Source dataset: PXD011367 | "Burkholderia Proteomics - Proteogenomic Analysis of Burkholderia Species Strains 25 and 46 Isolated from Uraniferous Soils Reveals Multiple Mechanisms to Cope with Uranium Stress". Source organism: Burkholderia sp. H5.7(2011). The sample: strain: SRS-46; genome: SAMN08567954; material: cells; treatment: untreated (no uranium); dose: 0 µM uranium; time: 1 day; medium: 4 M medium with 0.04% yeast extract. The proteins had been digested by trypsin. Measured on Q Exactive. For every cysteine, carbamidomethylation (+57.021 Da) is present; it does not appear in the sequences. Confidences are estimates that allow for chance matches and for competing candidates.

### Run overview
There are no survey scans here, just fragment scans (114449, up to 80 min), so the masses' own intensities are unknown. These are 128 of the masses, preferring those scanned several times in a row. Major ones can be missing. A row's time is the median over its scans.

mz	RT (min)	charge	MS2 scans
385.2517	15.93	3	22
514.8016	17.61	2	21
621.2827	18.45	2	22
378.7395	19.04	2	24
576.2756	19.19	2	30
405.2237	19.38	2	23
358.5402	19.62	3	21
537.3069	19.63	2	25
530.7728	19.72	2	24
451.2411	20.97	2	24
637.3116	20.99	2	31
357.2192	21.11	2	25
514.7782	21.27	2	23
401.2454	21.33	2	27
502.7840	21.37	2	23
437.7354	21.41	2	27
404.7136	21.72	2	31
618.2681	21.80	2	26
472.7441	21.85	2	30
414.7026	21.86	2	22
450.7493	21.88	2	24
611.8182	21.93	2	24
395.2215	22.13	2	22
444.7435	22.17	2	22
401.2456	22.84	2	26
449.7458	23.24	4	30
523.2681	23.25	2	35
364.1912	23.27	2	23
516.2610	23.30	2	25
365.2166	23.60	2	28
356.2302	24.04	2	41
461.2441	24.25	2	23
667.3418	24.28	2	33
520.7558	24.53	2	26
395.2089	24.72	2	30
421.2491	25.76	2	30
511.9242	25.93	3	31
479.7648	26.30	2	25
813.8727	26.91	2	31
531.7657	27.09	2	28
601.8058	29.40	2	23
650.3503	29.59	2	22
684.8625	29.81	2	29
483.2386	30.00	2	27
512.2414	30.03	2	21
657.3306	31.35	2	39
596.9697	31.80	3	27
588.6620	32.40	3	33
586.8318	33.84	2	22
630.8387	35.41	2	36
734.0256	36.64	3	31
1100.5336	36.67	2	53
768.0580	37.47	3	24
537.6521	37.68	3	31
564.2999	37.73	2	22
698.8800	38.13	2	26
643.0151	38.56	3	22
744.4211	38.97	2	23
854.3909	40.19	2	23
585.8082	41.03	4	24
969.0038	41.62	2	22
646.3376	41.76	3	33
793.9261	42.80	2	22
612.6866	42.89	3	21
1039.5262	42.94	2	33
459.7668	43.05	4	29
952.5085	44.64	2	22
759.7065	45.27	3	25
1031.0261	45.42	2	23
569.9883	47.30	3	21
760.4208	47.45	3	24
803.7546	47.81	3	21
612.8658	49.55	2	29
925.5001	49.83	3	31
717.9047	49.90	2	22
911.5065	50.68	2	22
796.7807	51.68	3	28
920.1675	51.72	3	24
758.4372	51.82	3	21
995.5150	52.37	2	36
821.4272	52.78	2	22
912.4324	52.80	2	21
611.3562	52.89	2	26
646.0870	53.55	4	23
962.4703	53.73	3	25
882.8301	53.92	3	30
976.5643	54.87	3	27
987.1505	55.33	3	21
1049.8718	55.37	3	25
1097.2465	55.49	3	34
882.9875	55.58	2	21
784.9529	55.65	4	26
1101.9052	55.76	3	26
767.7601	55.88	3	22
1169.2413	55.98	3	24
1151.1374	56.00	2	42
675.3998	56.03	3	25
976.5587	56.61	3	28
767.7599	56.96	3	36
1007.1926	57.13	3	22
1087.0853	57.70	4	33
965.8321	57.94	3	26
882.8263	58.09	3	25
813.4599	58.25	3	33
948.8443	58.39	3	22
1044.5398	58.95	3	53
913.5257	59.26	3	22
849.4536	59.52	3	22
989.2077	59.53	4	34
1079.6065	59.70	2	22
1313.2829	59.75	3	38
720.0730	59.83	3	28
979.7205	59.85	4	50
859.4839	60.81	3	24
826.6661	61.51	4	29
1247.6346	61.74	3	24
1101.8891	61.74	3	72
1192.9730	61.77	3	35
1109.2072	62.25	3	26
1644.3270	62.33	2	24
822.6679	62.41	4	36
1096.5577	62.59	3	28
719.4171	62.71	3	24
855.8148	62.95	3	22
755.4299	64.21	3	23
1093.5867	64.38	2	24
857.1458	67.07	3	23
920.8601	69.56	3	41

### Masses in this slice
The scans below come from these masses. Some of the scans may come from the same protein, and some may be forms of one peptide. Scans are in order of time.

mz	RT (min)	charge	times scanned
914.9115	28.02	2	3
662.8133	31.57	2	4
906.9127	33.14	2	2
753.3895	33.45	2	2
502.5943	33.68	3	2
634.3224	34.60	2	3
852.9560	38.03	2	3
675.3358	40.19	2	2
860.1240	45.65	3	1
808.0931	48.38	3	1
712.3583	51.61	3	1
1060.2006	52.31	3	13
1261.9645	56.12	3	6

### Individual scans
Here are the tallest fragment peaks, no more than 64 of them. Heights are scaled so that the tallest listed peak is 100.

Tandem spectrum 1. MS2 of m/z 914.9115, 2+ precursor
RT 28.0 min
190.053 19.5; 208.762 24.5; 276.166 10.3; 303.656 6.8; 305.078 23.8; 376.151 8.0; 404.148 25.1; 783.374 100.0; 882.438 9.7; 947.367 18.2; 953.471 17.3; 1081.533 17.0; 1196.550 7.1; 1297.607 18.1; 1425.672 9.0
Peptide: (ac)-M(ox)DVQTDQAVPSAHDTR - 99%
Fragment matches:
b1	190.05
y2	276.17
b2	305.08
a3	376.15
b3	404.15
y7	783.37
y8	882.44
b8	947.37
y9	953.47
y10	1081.53
y11	1196.55
y12	1297.61
y13	1425.67

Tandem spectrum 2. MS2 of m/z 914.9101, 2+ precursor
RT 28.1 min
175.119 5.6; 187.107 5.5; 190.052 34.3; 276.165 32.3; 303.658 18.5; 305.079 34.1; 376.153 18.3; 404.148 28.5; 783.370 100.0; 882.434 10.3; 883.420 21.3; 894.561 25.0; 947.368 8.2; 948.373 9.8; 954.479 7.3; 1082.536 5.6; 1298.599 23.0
The same precursor as scan 1 and at about the same time. The peaks in common include scan 1's b1, b2, b3, b8, y2, y7 and y8.
Peptide: (ac)-M(ox)DVQTDQAVPSAHDTR - 90%
Fragment matches:
y1	175.12
b1	190.05
y2	276.17
b2	305.08
a3	376.15
b3	404.15
y7	783.37
y8	882.43
b8	947.37
b8 isotope	948.37

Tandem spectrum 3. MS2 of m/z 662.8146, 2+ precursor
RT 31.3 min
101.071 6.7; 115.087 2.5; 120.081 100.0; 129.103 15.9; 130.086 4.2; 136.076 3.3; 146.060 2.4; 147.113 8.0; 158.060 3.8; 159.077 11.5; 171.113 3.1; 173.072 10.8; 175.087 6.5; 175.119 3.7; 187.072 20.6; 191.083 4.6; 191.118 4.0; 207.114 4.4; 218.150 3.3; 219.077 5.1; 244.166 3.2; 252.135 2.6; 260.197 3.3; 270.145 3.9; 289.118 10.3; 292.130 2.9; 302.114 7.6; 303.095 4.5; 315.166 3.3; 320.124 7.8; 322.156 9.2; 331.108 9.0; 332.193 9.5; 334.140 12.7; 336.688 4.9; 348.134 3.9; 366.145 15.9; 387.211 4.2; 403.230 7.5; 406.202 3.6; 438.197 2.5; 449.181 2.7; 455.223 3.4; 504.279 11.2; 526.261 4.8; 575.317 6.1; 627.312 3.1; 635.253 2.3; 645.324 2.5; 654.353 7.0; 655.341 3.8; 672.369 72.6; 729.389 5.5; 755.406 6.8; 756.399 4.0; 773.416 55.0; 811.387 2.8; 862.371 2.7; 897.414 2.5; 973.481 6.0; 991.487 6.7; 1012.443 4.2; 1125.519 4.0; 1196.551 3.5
Peptide: AAGLVYPCGCTR - 25%
Fragment matches:
a2	115.09
immonium Y	136.08
y1	175.12
b6	575.32
b7-H2O	654.35
b7	672.37
y8	1012.44
y9	1125.52

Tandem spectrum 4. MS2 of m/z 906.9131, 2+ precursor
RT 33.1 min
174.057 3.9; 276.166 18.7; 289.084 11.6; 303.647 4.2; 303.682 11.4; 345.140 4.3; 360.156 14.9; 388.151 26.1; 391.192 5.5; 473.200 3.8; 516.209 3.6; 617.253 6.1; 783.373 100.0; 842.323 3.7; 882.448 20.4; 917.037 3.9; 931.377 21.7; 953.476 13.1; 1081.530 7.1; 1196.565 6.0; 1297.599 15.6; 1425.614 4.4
Against scan 2, the neutral mass is about 15.99 Da lighter. Recurring here: scan 2's y2, y7 and y8. Moved by the same mass: that scan's b1 to 174.06, b2 to 289.08, b3 to 388.15, b8 to 931.38.
Peptide: (ac)-MDVQTDQAVPSAHDTR - 99%
Fragment matches:
b1	174.06
y2	276.17
b2	289.08
internal QTD	345.14
a3	360.16
b3	388.15
y3	391.19
internal QTDQ	473.20
b4	516.21
b5	617.25
y7	783.37
b7-H2O	842.32
y8	882.45
b8	931.38
y9	953.48
y10	1081.53
y11	1196.57
y12	1297.60

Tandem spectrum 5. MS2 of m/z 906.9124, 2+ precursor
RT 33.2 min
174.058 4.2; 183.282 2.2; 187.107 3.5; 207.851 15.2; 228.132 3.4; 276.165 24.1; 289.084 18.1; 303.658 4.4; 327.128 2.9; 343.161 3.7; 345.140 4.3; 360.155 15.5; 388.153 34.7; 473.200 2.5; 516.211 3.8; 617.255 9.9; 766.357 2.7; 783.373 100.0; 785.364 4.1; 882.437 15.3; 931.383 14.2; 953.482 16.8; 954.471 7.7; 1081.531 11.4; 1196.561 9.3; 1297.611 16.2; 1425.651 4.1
The same precursor as scan 4 and at about the same time. Shared peaks include that scan's b8, y2, y7, y8, y9, y10, y11 and y12.
Peptide: (ac)-MDVQTDQAVPSAHDTR - 99%
Fragment matches:
b1	174.06
internal VQ	228.13
y2	276.17
b2	289.08
internal QTD-H2O	327.13
internal DVQ	343.16
internal QTD	345.14
a3	360.16
b3	388.15
internal QTDQ	473.20
b4	516.21
b5	617.26
y7-NH3	766.36
y7	783.37
y8	882.44
b8	931.38
y9	953.48
y10	1081.53
y11	1196.56
y12	1297.61
y13	1425.65

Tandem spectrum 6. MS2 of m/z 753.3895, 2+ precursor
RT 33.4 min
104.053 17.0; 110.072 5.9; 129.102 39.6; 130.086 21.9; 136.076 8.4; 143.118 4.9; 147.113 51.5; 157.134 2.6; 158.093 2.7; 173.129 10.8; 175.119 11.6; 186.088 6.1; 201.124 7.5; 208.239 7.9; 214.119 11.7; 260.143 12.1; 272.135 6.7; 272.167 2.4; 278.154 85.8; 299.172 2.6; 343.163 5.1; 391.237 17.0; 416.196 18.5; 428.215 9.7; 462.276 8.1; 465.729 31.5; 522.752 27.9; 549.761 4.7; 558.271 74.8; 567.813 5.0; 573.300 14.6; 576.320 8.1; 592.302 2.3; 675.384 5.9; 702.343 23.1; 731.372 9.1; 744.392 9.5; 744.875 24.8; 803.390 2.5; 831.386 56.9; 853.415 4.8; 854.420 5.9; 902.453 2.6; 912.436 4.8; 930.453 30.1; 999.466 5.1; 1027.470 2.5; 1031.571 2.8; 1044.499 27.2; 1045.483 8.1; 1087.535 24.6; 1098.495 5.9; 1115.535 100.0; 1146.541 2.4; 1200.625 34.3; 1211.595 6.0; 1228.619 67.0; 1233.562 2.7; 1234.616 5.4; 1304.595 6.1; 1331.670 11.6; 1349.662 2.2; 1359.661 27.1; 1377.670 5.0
Peptide: RDTTVEEVNAIMK - 99%
Fragment matches:
immonium M	104.05
y1-H2O	129.10
y1-NH3	130.09
y1	147.11
internal NA-CO	158.09
internal TV-CO	173.13
internal NA	186.09
internal TV	201.12
internal VN	214.12
y2-H2O	260.14
b2	272.14
y2	278.15
internal NAI	299.17
b6-NH3++	343.16
y3	391.24
b7++	416.20
y4	462.28
b8++	465.73
b9++	522.75
b10-NH3++	549.76
b10++	558.27
b5	573.30
y5	576.32
y6	675.38
b6	702.34
prec-NH3++	744.88
a7	803.39
b7	831.39
a8	902.45
b8-H2O	912.44
b8	930.45
b9-NH3	1027.47
b9	1044.50
a10	1087.54
b10	1115.54
a11	1200.63
b11-NH3	1211.60
b11	1228.62
a12	1331.67
y12	1349.66
b12	1359.66

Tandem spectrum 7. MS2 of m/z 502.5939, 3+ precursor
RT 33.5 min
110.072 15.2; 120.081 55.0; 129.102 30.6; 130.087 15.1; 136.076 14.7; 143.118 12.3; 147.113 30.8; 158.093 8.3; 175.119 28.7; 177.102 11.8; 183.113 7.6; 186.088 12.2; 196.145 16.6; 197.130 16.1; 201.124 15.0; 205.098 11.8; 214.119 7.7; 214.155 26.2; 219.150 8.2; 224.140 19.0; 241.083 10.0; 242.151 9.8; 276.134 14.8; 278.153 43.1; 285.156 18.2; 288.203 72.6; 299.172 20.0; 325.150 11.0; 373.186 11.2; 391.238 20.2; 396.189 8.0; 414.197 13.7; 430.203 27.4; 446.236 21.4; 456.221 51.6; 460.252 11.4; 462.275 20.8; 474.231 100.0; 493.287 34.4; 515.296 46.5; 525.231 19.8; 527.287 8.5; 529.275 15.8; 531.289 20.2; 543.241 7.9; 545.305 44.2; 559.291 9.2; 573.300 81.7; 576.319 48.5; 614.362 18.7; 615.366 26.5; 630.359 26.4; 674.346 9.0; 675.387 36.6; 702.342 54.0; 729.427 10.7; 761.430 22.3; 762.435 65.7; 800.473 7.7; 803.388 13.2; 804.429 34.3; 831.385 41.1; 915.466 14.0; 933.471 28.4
The same neutral mass as scan 6, at another charge and at about the same time. Recurring here: that scan's b6, b7, y1, y2, y3, y4, y5 and y6.
Peptide: RDTTVEEVNAIMK - 99%
Fragment matches:
y1-H2O	129.10
y1-NH3	130.09
y1	147.11
internal NA-CO	158.09
internal TV-H2O	183.11
internal NA	186.09
internal TV	201.12
internal VN	214.12
y2	278.15
internal VNA	285.16
internal NAI	299.17
b3	373.19
y3	391.24
internal EVNA	414.20
a4	446.24
b4-H2O	456.22
y4	462.28
b4	474.23
y5-NH3	559.29
b5	573.30
y5	576.32
a6	674.35
y6	675.39
b6	702.34
a7	803.39
y7	804.43
b7	831.39
y8-H2O	915.47
y8	933.47
Probably mixed in: GFAVVAGEVR/2 at m/z 502.78, with y1 175.12, b2 205.10, b3 276.13, y4 460.25, y5 531.29, b6 545.31, y6 630.36, y7 729.43

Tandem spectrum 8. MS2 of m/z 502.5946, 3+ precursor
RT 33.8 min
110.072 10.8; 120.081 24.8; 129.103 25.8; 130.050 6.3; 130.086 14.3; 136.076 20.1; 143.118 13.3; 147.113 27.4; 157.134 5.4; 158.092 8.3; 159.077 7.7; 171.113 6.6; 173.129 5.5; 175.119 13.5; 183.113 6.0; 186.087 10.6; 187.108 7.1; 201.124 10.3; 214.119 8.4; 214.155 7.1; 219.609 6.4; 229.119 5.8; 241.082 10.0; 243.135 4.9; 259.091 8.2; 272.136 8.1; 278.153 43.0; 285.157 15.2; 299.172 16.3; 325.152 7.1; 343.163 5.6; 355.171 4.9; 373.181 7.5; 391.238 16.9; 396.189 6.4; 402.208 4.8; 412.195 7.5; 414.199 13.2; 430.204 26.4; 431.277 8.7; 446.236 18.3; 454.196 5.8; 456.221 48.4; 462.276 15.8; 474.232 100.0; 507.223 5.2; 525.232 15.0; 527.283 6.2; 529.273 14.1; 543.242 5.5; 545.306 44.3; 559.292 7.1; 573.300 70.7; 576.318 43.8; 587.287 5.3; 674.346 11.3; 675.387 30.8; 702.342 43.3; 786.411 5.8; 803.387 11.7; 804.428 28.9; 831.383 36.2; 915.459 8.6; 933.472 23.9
The same precursor as scan 7 and at about the same time. The peaks in common include scan 7's y1, y2, y3, y4, y5, y6, y7 and y8.
Peptide: RDTTVEEVNAIMK - 99%
Fragment matches:
y1-H2O	129.10
y1-NH3	130.09
y1	147.11
internal NA-CO	158.09
internal TV-CO	173.13
internal TV-H2O	183.11
internal NA	186.09
internal TV	201.12
internal VN	214.12
internal VE	229.12
internal EE-H2O	241.08
internal EE	259.09
b2	272.14
y2	278.15
internal VNA	285.16
internal NAI	299.17
b6-NH3++	343.16
b3-H2O	355.17
b3	373.18
y3	391.24
internal EVNA	414.20
a4	446.24
b4-H2O	456.22
y4	462.28
b4	474.23
a5	545.31
y5-NH3	559.29
b5	573.30
y5	576.32
a6	674.35
y6	675.39
b6	702.34
y7-H2O	786.41
a7	803.39
y7	804.43
b7	831.38
y8-H2O	915.46
y8	933.47

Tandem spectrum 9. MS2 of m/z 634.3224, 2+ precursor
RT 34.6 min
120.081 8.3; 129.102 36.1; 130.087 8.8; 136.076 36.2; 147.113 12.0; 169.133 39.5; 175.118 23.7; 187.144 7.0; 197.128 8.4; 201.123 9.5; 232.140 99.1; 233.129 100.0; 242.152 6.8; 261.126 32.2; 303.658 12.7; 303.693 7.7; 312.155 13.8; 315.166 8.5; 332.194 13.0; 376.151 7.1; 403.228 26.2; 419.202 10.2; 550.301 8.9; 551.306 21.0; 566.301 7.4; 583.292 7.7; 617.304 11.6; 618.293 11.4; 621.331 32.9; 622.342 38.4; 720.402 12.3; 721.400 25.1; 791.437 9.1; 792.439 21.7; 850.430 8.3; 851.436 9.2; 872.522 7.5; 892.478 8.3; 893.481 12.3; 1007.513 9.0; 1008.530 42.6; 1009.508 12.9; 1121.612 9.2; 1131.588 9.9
Peptide: M(ox)LDTAVAFANAK - 99%
Fragment matches:
immonium F	120.08
y1-H2O	129.10
y1-NH3	130.09
y1	147.11
b2-CH4SO	197.13
y2-NH3	201.12
a2	233.13
b2	261.13
b3-CH4SO	312.16
y3-NH3	315.17
y3	332.19
b3	376.15
y4	403.23
y5	550.30
y6	621.33
y7	720.40
y8	791.44
y9	892.48
y10	1007.51

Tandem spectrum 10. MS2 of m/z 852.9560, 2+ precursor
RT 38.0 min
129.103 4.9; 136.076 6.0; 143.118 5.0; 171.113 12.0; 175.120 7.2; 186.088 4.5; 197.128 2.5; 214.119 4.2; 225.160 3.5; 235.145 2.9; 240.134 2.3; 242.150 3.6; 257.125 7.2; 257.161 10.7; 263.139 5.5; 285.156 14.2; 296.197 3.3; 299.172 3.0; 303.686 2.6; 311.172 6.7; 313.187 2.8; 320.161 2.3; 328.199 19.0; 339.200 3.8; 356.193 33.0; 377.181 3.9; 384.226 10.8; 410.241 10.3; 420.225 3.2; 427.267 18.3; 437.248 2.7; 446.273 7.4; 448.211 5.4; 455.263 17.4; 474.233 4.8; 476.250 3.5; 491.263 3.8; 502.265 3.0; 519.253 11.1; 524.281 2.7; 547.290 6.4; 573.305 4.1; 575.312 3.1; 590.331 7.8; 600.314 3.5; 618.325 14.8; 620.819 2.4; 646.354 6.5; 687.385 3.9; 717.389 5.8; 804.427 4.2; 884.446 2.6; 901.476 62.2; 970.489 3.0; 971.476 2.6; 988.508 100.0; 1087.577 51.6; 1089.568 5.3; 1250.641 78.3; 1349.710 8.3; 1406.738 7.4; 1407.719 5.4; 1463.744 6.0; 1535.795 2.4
Peptide: VAAGGVYVSPSAAESLAR - 99%
Fragment matches:
immonium Y	136.08
a2	143.12
b2	171.11
y1	175.12
internal AGG	186.09
internal GGV	214.12
internal VY-CO	235.15
b3	242.15
internal AAGG	257.13
internal VY	263.14
internal AGGV	285.16
b4	299.17
internal GVY	320.16
a5	328.20
b5	356.19
internal GGVY	377.18
a6	427.27
b6-H2O	437.25
y4	446.27
b6	455.26
y5	575.31
a7	590.33
b7-H2O	600.31
b7	618.33
y6	646.35
b8	717.39
b9	804.43
y9-NH3	884.45
b10	901.48
y10-NH3	971.48
b11	988.51
y11	1087.58
y12	1250.64
y13	1349.71
y14	1406.74
y15	1463.74

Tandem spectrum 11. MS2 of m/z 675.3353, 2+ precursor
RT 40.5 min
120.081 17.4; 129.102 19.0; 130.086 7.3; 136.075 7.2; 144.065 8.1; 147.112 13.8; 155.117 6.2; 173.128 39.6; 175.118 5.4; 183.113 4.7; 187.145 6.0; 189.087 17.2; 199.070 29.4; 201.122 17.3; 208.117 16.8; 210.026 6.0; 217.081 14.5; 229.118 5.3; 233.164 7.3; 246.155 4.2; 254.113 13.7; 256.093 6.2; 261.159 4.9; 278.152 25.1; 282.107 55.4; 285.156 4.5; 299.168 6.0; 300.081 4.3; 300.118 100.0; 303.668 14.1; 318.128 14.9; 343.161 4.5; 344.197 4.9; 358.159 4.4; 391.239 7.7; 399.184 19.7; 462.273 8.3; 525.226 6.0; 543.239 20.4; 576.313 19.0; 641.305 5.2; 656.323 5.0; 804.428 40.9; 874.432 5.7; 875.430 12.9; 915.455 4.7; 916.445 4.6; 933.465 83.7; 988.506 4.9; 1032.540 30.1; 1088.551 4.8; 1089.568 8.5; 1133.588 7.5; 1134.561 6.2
Relative to scan 7, this peptide measures about 156.10 Da lighter. Recurring here: that scan's y1, y2, y3, y4, y5, y7 and y8. Shifted by that mass: scan 7's b3 to 217.08 (b2 here), b4 to 318.13 (b3 here).
Peptide: DTTVEEVNAIMK - 99%
Fragment matches:
y1-H2O	129.10
y1-NH3	130.09
y1	147.11
internal TV-CO	173.13
internal TV-H2O	183.11
a2	189.09
b2-H2O	199.07
internal TV	201.12
b2	217.08
internal VE	229.12
y2	278.15
internal VNA	285.16
internal NAI	299.17
b3-H2O	300.12
b3	318.13
internal EVN	343.16
internal VEE	358.16
y3	391.24
b4-H2O	399.18
y4	462.27
y5	576.31
y7	804.43
y8-H2O	915.46
y8-NH3	916.45
y8	933.47
y9	1032.54
y10	1133.59

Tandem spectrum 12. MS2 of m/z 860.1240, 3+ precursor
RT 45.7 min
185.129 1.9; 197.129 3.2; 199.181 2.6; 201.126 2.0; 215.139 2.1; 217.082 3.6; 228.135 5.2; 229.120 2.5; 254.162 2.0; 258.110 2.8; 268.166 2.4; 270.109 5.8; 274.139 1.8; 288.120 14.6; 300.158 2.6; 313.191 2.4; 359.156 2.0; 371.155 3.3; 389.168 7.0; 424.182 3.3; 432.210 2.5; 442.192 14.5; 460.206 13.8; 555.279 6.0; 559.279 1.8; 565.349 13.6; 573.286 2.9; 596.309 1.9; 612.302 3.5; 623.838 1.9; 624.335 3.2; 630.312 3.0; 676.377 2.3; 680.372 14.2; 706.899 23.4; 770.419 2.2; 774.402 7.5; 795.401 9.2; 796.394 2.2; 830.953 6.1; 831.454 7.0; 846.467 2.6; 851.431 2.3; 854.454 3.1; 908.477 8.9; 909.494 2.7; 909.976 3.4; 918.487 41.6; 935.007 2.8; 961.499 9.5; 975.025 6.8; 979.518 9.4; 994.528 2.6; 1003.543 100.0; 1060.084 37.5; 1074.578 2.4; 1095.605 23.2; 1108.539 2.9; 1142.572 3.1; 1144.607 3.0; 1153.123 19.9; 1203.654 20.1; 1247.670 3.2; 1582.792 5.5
Peptide: TATDAIGIPRPEITYAIDDYVKR - 99%
Fragment matches:
internal AI	185.13
internal IT-H2O	197.13
internal ID-CO	201.13
internal IT	215.14
internal TD	217.08
internal ID	229.12
internal PR	254.16
internal GIP	268.17
internal ATD-H2O	270.11
b3	274.14
internal ATD	288.12
internal DAI	300.16
internal ATDA	359.16
b4-H2O	371.16
b4	389.17
a5	432.21
b5-H2O	442.19
b5	460.21
b6-H2O	555.28
y4	565.35
b6	573.29
b7-H2O	612.30
b7	630.31
y5	680.37
y6	795.40
prec-NH3+++	854.45
y7	908.48
y15-H2O++	909.49
y15-NH3++	909.98
y15++	918.49
y8-H2O	961.50
y16++	975.03
y8	979.52
y17-H2O++	994.53
y17++	1003.54
y18++	1060.08
y19++	1095.61
y9	1142.57
y20-NH3++	1144.61
y20++	1153.12
y21++	1203.65
y13	1582.79

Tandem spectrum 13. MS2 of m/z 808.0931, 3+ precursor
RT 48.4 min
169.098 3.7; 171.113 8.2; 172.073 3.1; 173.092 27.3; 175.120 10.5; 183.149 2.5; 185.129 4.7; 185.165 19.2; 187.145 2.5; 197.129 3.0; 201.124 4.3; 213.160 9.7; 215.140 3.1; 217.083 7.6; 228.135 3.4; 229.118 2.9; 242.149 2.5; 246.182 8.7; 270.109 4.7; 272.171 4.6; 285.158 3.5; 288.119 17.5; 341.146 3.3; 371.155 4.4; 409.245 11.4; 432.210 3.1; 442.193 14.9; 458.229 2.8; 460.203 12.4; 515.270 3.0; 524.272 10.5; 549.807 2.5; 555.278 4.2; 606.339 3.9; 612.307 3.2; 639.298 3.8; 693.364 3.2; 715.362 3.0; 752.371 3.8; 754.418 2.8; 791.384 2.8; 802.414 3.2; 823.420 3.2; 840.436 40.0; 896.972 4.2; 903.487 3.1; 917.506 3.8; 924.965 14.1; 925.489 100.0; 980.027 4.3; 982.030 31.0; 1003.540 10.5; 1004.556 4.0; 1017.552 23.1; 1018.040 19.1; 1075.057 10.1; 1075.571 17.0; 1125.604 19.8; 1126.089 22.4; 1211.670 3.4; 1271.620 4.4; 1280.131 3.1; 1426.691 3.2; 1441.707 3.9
Relative to scan 12, the neutral mass is about 156.09 Da lighter. Recurring here: scan 12's b5. Shifted by that mass: that scan's y4 to 409.25 (y3 here), y5 to 524.27 (y4 here), y6 to 639.30 (y5 here), y7 to 752.37 (y6 here), y8 to 823.42 (y7 here).
Peptide: TATDAIGIPRPEITYAIDDYVK - 99%
Fragment matches:
internal IG	171.11
b2	173.09
internal AI	185.13
internal IT-CO	187.15
internal IT-H2O	197.13
internal ID-CO	201.12
internal IT	215.14
internal TD	217.08
internal ID	229.12
internal AIG	242.15
y2	246.18
internal ATD-H2O	270.11
internal ATD	288.12
b4-H2O	371.16
y3	409.25
a5	432.21
b5-H2O	442.19
b5	460.20
y4	524.27
b6-H2O	555.28
b7-H2O	612.31
y5	639.30
y6	752.37
prec-NH3+++	802.41
y7	823.42
b9	840.44
y15++	896.97
y16++	925.49
y17++	982.03
y18++	1017.55
y19++	1075.06
y12	1426.69

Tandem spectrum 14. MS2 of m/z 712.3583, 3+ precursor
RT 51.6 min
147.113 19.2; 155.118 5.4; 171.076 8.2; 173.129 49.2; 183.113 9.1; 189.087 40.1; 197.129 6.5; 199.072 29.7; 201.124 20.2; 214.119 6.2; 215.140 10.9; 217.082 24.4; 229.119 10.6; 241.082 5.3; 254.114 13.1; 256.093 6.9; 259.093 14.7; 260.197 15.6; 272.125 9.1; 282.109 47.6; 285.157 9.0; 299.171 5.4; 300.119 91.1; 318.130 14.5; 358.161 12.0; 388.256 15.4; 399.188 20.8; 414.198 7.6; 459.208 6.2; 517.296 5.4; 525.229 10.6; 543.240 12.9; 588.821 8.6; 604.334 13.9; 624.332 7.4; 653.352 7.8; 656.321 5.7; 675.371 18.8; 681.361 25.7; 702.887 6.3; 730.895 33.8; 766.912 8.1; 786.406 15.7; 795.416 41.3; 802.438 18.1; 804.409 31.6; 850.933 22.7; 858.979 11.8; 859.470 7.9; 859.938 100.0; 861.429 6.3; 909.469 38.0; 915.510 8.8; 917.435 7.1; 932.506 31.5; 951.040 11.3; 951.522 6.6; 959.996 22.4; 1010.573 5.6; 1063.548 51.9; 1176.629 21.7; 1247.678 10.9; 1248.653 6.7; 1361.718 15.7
Relative to scan 11, this peptide measures about 785.40 Da heavier. Shared peaks include scan 11's b2, b3 and y1. Shifted by that mass: scan 11's y2 to 1063.55 (y10 here), y3 to 1176.63 (y11 here), y4 to 1247.68 (y12 here), y5 to 1361.72 (y13 here).
Peptide: DTTVEEVNAIMKEASEGALK - 99%
Fragment matches:
y1	147.11
internal TV-CO	173.13
internal TV-H2O	183.11
a2	189.09
b2-H2O	199.07
internal TV	201.12
internal VN	214.12
b2	217.08
internal VE	229.12
internal EE-H2O	241.08
internal EE	259.09
y2	260.20
internal VNA	285.16
internal NAI	299.17
b3-H2O	300.12
b3	318.13
internal VEE	358.16
y4	388.26
b4-H2O	399.19
internal EVNA	414.20
internal TVEE	459.21
y5	517.30
y11++	588.82
y6	604.33
y12++	624.33
y7	675.37
y13++	681.36
y14++	730.90
y8-H2O	786.41
y15++	795.42
y8	804.41
y16-H2O++	850.93
y16++	859.94
y17++	909.47
y9	932.51
y18++	960.00
y10	1063.55
y11	1176.63
y12	1247.68
y13	1361.72

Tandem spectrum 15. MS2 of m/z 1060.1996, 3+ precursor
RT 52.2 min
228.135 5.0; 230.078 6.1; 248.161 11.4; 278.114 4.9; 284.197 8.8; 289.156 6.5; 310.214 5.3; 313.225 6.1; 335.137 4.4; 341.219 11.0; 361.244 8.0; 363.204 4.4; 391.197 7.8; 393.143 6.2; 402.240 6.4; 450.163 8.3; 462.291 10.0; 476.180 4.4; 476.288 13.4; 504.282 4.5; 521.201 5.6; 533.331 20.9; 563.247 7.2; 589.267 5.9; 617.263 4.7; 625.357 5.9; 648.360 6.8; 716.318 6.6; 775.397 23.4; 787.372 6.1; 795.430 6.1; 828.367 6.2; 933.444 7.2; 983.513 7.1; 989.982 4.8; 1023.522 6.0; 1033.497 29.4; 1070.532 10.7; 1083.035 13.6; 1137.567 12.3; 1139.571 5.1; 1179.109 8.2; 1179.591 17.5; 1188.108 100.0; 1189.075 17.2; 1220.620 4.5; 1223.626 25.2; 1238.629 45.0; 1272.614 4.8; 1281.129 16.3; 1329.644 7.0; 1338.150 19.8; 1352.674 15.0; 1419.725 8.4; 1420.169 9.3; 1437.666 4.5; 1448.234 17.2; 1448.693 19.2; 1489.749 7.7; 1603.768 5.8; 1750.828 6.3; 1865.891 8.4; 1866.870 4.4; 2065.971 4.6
Peptide: GILGYNDAPLVSIDFNHNPASSTFDATLTK - 99%
Fragment matches:
internal ND	230.08
y2	248.16
internal YN	278.11
b3	284.20
internal PLV	310.21
a4	313.23
internal GYN	335.14
b4	341.22
y3	361.24
internal YND	393.14
internal GYND	450.16
y4	462.29
a5	476.29
b5	504.28
y5	533.33
internal PLVSID	625.36
y6	648.36
b7-NH3	716.32
b8-NH3	787.37
y7	795.43
y17++	933.44
y9	983.51
y18++	989.98
y19++	1033.50
y10	1070.53
y20++	1083.04
y21++	1139.57
y22-H2O++	1179.11
y22-NH3++	1179.59
y22++	1188.11
y12-H2O	1220.62
y23++	1223.63
y12	1238.63
y24-NH3++	1272.61
y24++	1281.13
y25-NH3++	1329.64
y25++	1338.15
y13	1352.67
y14	1489.75
y15	1603.77
y16	1750.83
y17	1865.89
y19	2065.97

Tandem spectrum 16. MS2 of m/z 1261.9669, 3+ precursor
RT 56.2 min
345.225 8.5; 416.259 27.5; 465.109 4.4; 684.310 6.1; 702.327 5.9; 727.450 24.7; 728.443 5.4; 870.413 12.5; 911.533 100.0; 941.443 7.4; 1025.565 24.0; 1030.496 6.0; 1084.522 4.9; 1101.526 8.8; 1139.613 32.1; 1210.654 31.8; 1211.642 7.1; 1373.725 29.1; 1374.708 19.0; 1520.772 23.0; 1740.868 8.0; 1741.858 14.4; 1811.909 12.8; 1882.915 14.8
Peptide: none found

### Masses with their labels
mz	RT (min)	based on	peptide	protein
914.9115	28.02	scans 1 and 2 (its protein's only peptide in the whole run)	(ac)-M(ox)DVQTDQAVPSAHDTR	Alpha-ketoglutarate permease (A0ABD6Q3A5) (rests on one peptide)
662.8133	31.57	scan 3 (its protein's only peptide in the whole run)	AAGLVYPCGCTR (only a guess)	gluQ, if the peptide is right (rests on one peptide)
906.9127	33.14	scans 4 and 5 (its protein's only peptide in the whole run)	(ac)-MDVQTDQAVPSAHDTR	Alpha-ketoglutarate permease (A0ABD6Q3A5) (rests on one peptide)
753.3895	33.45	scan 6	RDTTVEEVNAIMK	gapA
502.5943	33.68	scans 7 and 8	RDTTVEEVNAIMK	gapA
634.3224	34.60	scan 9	M(ox)LDTAVAFANAK	gapA
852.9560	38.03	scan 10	VAAGGVYVSPSAAESLAR	a variant or close relative of LuxR family transcriptional regulator (A0A118HQE4)
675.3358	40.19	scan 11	DTTVEEVNAIMK	gapA
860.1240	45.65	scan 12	TATDAIGIPRPEITYAIDDYVKR	gdhAlpha
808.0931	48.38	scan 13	TATDAIGIPRPEITYAIDDYVK	gdhAlpha
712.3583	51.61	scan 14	DTTVEEVNAIMKEASEGALK	gapA
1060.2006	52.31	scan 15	GILGYNDAPLVSIDFNHNPASSTFDATLTK	gapA
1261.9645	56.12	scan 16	unknown	-

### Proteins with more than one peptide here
- Scans 6, 7, 8, 9, 11, 14 and 15: 5 peptides of Glyceraldehyde-3-phosphate dehydrogenase (gapA, A0A0J5WG59, Burkholderia cepacia). These scans cover residues 253-303 and 325-336 of its 336 residues.
- Scans 12 and 13: 2 peptides of Glucose dehydrogenase (gdhAlpha, Q8GQE7, Burkholderia cepacia). These scans cover residues 422-444 of its 539 residues.